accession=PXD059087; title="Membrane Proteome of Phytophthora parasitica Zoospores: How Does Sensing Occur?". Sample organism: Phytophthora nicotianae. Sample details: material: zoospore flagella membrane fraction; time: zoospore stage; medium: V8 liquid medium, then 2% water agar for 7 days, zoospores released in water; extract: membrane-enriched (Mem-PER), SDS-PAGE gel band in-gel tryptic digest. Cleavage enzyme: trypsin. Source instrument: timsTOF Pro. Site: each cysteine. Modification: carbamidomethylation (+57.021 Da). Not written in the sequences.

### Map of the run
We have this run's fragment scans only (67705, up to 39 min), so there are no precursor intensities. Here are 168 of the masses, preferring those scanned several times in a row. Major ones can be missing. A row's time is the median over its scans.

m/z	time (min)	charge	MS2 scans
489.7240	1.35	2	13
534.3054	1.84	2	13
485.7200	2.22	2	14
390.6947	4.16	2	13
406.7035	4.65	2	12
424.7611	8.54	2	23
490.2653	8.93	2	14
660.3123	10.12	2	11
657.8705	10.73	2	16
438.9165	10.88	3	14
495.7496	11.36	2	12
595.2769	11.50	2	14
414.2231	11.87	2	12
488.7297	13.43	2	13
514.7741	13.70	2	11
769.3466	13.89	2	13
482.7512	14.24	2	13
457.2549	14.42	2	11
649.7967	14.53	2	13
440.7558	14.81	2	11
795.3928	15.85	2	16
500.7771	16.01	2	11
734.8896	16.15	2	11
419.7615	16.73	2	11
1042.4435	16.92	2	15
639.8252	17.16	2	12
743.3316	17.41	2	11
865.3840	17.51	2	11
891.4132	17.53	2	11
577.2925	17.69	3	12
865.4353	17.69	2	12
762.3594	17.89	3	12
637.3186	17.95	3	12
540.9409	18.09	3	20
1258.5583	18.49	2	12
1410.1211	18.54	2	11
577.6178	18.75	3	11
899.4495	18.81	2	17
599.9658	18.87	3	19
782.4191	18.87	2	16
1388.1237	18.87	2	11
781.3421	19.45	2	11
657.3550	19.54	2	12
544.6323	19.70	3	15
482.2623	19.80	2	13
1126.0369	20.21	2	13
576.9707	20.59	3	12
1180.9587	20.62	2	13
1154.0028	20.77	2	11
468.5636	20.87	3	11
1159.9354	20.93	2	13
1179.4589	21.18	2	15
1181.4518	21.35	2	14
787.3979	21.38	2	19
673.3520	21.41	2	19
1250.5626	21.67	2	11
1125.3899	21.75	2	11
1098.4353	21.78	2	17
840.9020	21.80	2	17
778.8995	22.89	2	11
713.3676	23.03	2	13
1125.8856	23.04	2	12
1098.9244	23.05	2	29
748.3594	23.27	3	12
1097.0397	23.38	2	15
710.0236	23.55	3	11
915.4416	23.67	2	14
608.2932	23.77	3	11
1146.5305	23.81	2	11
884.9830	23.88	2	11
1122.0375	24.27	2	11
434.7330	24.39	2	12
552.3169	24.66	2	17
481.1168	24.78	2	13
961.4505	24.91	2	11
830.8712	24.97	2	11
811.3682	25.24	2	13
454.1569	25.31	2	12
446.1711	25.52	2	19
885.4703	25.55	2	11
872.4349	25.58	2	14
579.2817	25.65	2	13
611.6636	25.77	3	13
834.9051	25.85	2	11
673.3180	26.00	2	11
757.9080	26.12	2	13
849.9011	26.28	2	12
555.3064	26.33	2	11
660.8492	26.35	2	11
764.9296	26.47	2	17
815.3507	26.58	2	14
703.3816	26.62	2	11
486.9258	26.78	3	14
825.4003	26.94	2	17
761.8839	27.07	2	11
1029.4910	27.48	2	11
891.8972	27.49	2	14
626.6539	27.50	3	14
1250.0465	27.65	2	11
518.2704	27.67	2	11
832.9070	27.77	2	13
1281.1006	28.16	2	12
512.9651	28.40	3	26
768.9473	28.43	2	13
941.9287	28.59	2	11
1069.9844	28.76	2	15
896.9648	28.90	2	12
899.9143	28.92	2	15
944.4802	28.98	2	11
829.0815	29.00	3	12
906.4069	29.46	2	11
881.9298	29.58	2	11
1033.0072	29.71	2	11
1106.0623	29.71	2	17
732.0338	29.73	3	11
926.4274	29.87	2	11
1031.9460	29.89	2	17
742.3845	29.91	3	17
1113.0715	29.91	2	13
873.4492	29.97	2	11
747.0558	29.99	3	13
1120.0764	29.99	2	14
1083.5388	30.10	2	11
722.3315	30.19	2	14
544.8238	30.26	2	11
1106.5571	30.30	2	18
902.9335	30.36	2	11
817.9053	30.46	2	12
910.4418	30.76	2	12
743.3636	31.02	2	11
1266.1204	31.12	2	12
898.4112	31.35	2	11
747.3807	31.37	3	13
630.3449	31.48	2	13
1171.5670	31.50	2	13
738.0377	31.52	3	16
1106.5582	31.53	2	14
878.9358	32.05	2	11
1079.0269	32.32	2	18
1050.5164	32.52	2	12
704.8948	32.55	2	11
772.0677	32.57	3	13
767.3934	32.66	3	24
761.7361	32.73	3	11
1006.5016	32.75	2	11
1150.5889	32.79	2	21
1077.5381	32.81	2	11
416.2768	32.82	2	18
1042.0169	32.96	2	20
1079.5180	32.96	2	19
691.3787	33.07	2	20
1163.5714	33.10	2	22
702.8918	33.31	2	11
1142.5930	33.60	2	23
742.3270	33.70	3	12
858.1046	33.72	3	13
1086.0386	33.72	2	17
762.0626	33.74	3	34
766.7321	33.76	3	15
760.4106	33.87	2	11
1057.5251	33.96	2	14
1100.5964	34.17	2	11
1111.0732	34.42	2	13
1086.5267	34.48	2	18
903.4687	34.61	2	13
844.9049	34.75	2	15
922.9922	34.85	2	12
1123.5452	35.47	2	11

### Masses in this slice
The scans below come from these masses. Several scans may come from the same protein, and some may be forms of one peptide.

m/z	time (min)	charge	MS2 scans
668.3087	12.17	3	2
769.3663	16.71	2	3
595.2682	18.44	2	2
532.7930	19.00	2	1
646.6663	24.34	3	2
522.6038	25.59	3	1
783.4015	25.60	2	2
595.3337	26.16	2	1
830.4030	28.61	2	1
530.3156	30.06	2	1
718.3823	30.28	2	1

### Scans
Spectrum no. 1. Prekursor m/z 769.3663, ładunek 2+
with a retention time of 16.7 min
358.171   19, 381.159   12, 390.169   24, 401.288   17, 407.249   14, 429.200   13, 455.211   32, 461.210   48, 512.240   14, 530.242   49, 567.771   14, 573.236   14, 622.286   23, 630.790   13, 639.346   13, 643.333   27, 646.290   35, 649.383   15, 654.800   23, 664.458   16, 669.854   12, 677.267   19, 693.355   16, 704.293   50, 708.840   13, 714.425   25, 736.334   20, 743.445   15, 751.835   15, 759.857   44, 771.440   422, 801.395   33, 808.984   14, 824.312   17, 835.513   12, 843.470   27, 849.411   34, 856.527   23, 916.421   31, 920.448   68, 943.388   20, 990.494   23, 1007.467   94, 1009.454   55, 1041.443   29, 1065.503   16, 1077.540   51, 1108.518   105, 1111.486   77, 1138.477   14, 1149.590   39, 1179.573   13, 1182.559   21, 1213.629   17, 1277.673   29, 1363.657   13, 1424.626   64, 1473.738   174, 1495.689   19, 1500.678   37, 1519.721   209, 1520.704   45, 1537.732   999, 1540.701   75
Fragment assignments: 401.288 -> y3 | 714.425 -> y6 | 843.470 -> y7 | 990.494 -> y8 | 1077.540 -> y9 | 1424.626 -> y12 | 390.169 -> b3 | 461.210 -> b4 | 824.312 -> b7 | 630.790 -> y11-NH3 2+ | 677.267 -> b6-H2O | 1537.732 -> precursor
Match: IM[Oxidation]EASM[Oxidation]ENAQLLR
Match probability: 90%
From: Glutamate decarboxylase (AM587_10012440, W2FUU6)

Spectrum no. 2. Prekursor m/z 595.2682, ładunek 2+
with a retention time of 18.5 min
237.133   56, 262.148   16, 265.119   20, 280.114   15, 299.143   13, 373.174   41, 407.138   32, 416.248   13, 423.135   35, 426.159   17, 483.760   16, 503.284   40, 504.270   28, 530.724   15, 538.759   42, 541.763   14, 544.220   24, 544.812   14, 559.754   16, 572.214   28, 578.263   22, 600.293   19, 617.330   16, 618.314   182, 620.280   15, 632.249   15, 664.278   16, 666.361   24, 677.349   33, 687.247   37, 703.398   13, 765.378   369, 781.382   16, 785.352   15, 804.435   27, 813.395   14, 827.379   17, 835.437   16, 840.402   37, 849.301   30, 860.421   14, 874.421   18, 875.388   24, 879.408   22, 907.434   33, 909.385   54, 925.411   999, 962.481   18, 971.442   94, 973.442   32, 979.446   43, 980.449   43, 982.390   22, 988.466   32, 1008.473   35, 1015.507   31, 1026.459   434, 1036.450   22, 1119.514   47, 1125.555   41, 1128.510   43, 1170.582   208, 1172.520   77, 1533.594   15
Fragment assignments: 503.284 -> y4 | 618.314 -> y5 | 765.378 -> y6 | 925.411 -> y7 | 1026.459 -> y8 | 265.119 -> b2 | 572.214 -> b4 | 687.247 -> b5 | 373.174 -> y3-NH3 | 407.138 -> b3-H2O | 544.220 -> a4 | 423.135 -> internal-CFD
Match: YTCFDIQDK
Match probability: 99%
From: Glutamate decarboxylase (AM587_10012440, W2FUU6)

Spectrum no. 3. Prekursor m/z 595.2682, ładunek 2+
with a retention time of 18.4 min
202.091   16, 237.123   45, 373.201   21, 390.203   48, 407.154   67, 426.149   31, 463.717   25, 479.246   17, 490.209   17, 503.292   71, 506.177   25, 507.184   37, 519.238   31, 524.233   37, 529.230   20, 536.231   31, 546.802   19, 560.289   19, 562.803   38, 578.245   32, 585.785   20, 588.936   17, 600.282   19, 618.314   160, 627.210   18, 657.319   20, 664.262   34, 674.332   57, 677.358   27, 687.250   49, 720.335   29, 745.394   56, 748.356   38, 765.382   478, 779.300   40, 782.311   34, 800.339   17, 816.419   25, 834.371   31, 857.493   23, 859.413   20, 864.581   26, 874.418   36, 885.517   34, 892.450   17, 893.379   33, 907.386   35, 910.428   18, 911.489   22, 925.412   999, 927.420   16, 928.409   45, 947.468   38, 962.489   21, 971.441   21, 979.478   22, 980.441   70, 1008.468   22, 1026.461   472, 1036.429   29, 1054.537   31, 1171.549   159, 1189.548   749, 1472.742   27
The same precursor as scan 2 and at about the same time. Recurring here: scan 2's b5, y4, y5, y6, y7 and y8.
Fragment assignments: 390.203 -> y3 | 503.292 -> y4 | 618.314 -> y5 | 765.382 -> y6 | 925.412 -> y7 | 1026.461 -> y8 | 687.250 -> b5 | 800.339 -> b6 | 928.409 -> b7 | 748.356 -> y6-NH3 | 907.386 -> y7-H2O | 1008.468 -> y8-H2O | 782.311 -> b6-H2O | 237.123 -> a2
Match: YTCFDIQDK
Match probability: 99%
From: Glutamate decarboxylase (AM587_10012440, W2FUU6)

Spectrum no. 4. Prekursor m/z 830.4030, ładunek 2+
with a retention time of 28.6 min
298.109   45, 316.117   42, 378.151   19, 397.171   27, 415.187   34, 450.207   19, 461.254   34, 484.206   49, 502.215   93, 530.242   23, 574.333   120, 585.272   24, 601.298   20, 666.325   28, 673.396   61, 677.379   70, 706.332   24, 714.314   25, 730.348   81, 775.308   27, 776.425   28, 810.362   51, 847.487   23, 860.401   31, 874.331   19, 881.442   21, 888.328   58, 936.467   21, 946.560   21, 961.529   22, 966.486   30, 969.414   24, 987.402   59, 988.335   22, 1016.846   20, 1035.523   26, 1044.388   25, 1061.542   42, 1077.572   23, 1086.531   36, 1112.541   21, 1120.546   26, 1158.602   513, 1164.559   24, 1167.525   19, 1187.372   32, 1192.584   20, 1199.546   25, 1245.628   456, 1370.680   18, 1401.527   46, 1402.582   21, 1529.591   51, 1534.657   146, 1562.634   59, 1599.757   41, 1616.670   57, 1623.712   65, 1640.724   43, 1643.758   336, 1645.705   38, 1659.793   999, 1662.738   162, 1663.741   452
Fragment assignments: 461.254 -> y4 | 574.333 -> y5 | 673.396 -> y6 | 1061.542 -> y9 | 1158.602 -> y10 | 1245.628 -> y11 | 316.117 -> b3 | 415.187 -> b4 | 502.215 -> b5 | 874.331 -> b8 | 987.402 -> b9 | 1199.546 -> b11 | 298.109 -> b3-H2O | 397.171 -> b4-H2O | 484.206 -> b5-H2O | 969.414 -> b9-H2O | 585.272 -> internal-PDCLV
Match: EADVSPDCLVLTANR
Match probability: 99%
From: Glutamate decarboxylase (AM587_10012440, W2FUU6)

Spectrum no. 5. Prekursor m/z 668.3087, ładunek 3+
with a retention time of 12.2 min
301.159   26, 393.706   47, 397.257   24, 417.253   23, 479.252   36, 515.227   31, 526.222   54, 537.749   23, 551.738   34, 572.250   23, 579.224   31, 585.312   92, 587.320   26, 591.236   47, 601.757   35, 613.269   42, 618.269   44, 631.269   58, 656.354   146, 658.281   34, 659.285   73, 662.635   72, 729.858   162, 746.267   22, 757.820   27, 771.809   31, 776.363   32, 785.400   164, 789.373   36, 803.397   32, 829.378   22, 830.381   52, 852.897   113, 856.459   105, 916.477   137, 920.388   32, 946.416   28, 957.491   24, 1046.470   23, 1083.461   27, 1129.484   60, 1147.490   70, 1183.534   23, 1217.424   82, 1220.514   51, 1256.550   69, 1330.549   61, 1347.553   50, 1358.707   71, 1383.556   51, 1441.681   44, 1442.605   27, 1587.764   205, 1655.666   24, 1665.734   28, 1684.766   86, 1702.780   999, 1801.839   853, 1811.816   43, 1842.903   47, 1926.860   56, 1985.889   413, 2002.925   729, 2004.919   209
Fragment assignments: 397.257 -> y3 | 585.312 -> y5 | 656.354 -> y6 | 785.400 -> y7 | 957.491 -> y9 | 479.252 -> y9 2+ | 729.858 -> y13 2+ | 1587.764 -> y14 | 1702.780 -> y15 | 1801.839 -> y16 | 1147.490 -> b10 | 1347.553 -> b12 | 1183.534 -> y11-H2O | 1441.681 -> y13-NH3 | 1684.766 -> y15-H2O | 1129.484 -> b10-H2O | 1330.549 -> b12-NH3 | 920.388 -> b17-NH3 2+ | 662.635 -> precursor-NH3 3+ | 2002.925 -> precursor
Match: SNVDETREDTAEAGMHLK
Match probability: 99%
From: Vesicle transport through interaction with t-SNAREs 1A (AM587_10003074, W2FXH8)

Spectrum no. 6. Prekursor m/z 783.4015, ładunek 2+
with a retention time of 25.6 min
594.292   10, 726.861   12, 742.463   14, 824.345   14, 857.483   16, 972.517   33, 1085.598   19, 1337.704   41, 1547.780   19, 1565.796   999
Fragment assignments: 742.463 -> y7 | 857.483 -> y8 | 972.517 -> y9 | 1085.598 -> y10 | 1337.704 -> y12 | 726.861 -> y13 2+ | 594.292 -> b5 | 824.345 -> b7 | 1565.796 -> precursor
Match: IDDHLDDAQAIIAR
Match probability: 90%
From: Vesicle transport through interaction with t-SNAREs 1A (AM587_10003074, W2FXH8)

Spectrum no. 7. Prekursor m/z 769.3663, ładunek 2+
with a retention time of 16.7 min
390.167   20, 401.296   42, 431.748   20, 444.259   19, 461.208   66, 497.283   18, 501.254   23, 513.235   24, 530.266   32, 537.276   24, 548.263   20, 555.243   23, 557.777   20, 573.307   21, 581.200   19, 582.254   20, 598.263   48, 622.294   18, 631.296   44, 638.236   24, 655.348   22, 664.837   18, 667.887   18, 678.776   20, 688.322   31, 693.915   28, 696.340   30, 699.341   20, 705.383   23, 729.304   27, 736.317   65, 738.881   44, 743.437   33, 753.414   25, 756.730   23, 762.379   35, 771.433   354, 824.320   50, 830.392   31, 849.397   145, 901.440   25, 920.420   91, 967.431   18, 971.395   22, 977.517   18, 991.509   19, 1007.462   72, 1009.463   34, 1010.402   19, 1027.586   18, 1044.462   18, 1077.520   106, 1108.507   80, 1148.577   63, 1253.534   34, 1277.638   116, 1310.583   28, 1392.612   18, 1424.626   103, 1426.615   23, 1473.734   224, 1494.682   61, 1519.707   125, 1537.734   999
The same precursor as scan 1 and at about the same time. Recurring here: scan 1's b3, b4, b7, y9 and y12.
Fragment assignments: 1077.520 -> y9 | 1148.577 -> y10 | 1277.638 -> y11 | 1424.626 -> y12 | 390.167 -> b3 | 461.208 -> b4 | 824.320 -> b7 | 530.266 -> y9-H2O 2+ | 1537.734 -> precursor
Match: IM[Oxidation]EASM[Oxidation]ENAQLLR
Match probability: 90%
From: Glutamate decarboxylase (AM587_10012440, W2FUU6)

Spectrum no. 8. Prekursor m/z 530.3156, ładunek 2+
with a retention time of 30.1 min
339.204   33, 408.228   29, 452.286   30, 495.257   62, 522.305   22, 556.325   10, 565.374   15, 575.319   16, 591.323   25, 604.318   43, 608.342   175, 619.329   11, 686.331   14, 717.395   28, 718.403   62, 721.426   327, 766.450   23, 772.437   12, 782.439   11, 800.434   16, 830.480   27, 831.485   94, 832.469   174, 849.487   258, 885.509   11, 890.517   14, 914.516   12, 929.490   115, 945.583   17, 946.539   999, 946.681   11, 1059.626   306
Fragment assignments: 408.228 -> y3 | 495.257 -> y4 | 608.342 -> y5 | 721.426 -> y6 | 849.487 -> y7 | 946.539 -> y8 | 339.204 -> b3 | 452.286 -> b4 | 565.374 -> b5 | 766.450 -> b7 | 1059.626 -> precursor
Match: IPQILSNFK
Match probability: 99%
From: Mannose-P-dolichol utilization defect 1 protein homolog (L914_09931, W2GRU0)

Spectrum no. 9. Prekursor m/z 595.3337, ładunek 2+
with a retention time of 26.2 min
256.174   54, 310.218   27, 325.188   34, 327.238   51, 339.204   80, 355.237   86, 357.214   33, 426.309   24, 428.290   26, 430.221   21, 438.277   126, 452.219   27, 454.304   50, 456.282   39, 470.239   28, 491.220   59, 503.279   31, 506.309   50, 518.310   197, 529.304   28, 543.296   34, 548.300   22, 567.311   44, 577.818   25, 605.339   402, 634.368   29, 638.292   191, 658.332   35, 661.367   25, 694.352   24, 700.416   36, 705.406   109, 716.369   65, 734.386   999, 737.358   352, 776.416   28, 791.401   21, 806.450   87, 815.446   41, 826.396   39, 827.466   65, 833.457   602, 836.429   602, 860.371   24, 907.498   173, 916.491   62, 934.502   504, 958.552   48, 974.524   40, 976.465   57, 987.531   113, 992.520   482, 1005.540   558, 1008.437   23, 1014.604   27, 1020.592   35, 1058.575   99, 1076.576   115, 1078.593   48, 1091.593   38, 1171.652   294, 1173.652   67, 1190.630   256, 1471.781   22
Fragment assignments: 518.310 -> y4 | 605.339 -> y5 | 734.386 -> y6 | 833.457 -> y7 | 934.502 -> y8 | 1005.540 -> y9 | 1076.576 -> y10 | 357.214 -> b4 | 456.282 -> b5 | 716.369 -> y6-H2O | 815.446 -> y7-H2O | 987.531 -> y9-H2O | 1058.575 -> y10-H2O | 339.204 -> b4-H2O | 438.277 -> b5-H2O | 567.311 -> b6-H2O | 428.290 -> a5
Match: LAATVESPFVR
Match probability: 99%
From: asparagine--tRNA ligase (AM587_10011534, W2HJP1)

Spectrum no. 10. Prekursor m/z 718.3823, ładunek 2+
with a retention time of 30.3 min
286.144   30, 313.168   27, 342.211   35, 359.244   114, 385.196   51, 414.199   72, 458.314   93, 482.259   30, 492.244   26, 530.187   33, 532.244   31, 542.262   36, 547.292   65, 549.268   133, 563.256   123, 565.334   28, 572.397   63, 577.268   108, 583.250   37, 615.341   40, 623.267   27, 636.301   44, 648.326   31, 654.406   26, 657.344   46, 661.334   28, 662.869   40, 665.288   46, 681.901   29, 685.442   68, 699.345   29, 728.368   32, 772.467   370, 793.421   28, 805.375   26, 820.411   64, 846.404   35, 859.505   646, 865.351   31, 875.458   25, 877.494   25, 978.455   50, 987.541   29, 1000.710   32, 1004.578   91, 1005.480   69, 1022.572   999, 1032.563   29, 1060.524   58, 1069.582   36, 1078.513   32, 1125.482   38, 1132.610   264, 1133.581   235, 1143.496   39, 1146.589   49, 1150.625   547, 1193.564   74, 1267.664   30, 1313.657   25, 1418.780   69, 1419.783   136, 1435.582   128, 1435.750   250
Fragment assignments: 359.244 -> y3 | 458.314 -> y4 | 685.442 -> y6 | 772.467 -> y7 | 859.505 -> y8 | 1022.572 -> y9 | 1150.625 -> y10 | 286.144 -> b3 | 414.199 -> b4 | 577.268 -> b5 | 978.455 -> b9 | 342.211 -> y3-NH3 | 1004.578 -> y9-H2O | 1132.610 -> y10-H2O | 1060.524 -> b10-NH3 | 549.268 -> a5
Match: DGIQYSSNLVALR
Match probability: 99%
From: DUF3160 domain-containing protein (L917_18440, W2KA13)

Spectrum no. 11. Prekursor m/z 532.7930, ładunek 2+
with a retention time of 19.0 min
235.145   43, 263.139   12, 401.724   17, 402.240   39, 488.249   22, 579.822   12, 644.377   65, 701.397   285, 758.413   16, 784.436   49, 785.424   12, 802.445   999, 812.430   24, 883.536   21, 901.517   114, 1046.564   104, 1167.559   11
Fragment assignments: 402.240 -> y3 | 644.377 -> y5 | 701.397 -> y6 | 802.445 -> y7 | 401.724 -> y7 2+ | 901.517 -> y8 | 263.139 -> b2 | 784.436 -> y7-H2O | 785.424 -> y7-NH3 | 235.145 -> a2
Match: YVTGIENIR
Match probability: 99%
From: asparagine--tRNA ligase (AM587_10011534, W2HJP1)

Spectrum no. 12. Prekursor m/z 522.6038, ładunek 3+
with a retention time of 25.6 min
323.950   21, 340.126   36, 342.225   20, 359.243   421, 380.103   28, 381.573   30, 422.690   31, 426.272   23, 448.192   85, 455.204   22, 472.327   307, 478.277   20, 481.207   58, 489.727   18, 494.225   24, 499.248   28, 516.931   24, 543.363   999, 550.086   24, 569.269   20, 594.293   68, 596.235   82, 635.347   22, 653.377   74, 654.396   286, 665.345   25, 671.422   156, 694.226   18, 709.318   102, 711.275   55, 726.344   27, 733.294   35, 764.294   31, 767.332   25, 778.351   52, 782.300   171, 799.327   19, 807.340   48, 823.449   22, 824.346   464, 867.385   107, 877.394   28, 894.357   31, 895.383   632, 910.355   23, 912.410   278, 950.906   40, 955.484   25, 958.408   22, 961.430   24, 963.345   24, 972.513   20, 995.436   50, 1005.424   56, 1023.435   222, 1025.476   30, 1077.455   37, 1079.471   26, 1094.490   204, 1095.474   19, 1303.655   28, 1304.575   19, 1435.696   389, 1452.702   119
Same neutral mass as scan 6, at another charge and at about the same time. Shared peaks include scan 6's b5, b7 and y9.
Fragment assignments: 359.243 -> y3 | 472.327 -> y4 | 543.363 -> y5 | 671.422 -> y6 | 972.513 -> y9 | 1452.702 -> y13 | 481.207 -> b4 | 594.293 -> b5 | 709.318 -> b6 | 824.346 -> b7 | 895.383 -> b8 | 448.192 -> b8 2+ | 1023.435 -> b9 | 1094.490 -> b10 | 654.396 -> y6-NH3 | 955.484 -> y9-NH3 | 1435.696 -> y13-NH3 | 1005.424 -> b9-H2O | 1077.455 -> b10-NH3 | 867.385 -> a8 | 516.931 -> precursor-NH3 3+ | 426.272 -> internal-QAII
Match: IDDHLDDAQAIIAR
Match probability: 99%
From: Vesicle transport through interaction with t-SNAREs 1A (AM587_10003074, W2FXH8)

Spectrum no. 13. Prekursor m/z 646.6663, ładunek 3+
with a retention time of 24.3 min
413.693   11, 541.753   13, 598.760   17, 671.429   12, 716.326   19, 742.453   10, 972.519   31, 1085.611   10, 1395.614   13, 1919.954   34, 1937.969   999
Compared with scan 12, the neutral mass is about 372.19 Da heavier. Shared peaks include scan 12's y6 and y9. Shifted by that mass: that scan's b9 to 1395.614 (b12 here).
Fragment assignments: 671.429 -> y6 | 742.453 -> y7 | 972.519 -> y9 | 1085.611 -> y10 | 716.326 -> b6 | 598.760 -> b10 2+ | 1395.614 -> b12 | 1937.969 -> precursor
Match: TDRIDDHLDDAQAIIAR
Match probability: 90%
From: Vesicle transport through interaction with t-SNAREs 1A (AM587_10003074, W2FXH8)

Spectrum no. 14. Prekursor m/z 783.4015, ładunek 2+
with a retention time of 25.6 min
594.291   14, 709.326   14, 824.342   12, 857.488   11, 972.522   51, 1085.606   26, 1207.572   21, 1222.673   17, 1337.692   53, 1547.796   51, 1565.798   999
Same precursor as scan 6 and at about the same time. Shared peaks include that scan's b5, b7, y8, y9, y10 and y12.
Fragment assignments: 857.488 -> y8 | 972.522 -> y9 | 1085.606 -> y10 | 1222.673 -> y11 | 1337.692 -> y12 | 594.291 -> b5 | 709.326 -> b6 | 824.342 -> b7 | 1207.572 -> b11 | 1565.798 -> precursor
Match: IDDHLDDAQAIIAR
Match probability: 99%
From: Vesicle transport through interaction with t-SNAREs 1A (AM587_10003074, W2FXH8)

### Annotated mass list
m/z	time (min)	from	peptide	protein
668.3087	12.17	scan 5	SNVDETREDTAEAGMHLK	Vesicle transport through interaction with t-SNAREs 1A (W2FXH8)
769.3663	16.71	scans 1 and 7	IM[Oxidation]EASM[Oxidation]ENAQLLR	Glutamate decarboxylase (W2FUU6)
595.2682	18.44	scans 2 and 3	YTCFDIQDK	Glutamate decarboxylase (W2FUU6)
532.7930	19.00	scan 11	YVTGIENIR	asparagine--tRNA ligase (W2HJP1)
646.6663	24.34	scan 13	TDRIDDHLDDAQAIIAR	Vesicle transport through interaction with t-SNAREs 1A (W2FXH8)
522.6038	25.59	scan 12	IDDHLDDAQAIIAR	Vesicle transport through interaction with t-SNAREs 1A (W2FXH8)
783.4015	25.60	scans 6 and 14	IDDHLDDAQAIIAR	Vesicle transport through interaction with t-SNAREs 1A (W2FXH8)
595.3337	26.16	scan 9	LAATVESPFVR	asparagine--tRNA ligase (W2HJP1)
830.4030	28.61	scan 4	EADVSPDCLVLTANR	Glutamate decarboxylase (W2FUU6)
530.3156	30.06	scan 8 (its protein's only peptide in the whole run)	IPQILSNFK	Mannose-P-dolichol utilization defect 1 protein homolog (W2GRU0) (rests on one peptide)
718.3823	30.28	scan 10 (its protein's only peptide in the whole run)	DGIQYSSNLVALR	DUF3160 domain-containing protein (W2KA13) (rests on one peptide)

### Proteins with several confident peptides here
- Scans 1, 2, 3, 4 and 7: 3 peptides of Glutamate decarboxylase (AM587_10012440, W2FUU6). These scans cover residues 185-199, 348-360 and 390-398 of its 493 residues.
- Scans 5, 6, 12, 13 and 14: 3 peptides of Vesicle transport through interaction with t-SNAREs 1A (AM587_10003074, W2FXH8). These scans cover residues 118-134 and 158-175 of its 208 residues.
- Scans 9 and 11: 2 peptides of asparagine--tRNA ligase (AM587_10011534, W2HJP1). These scans cover residues 325-335 and 473-481 of its 495 residues.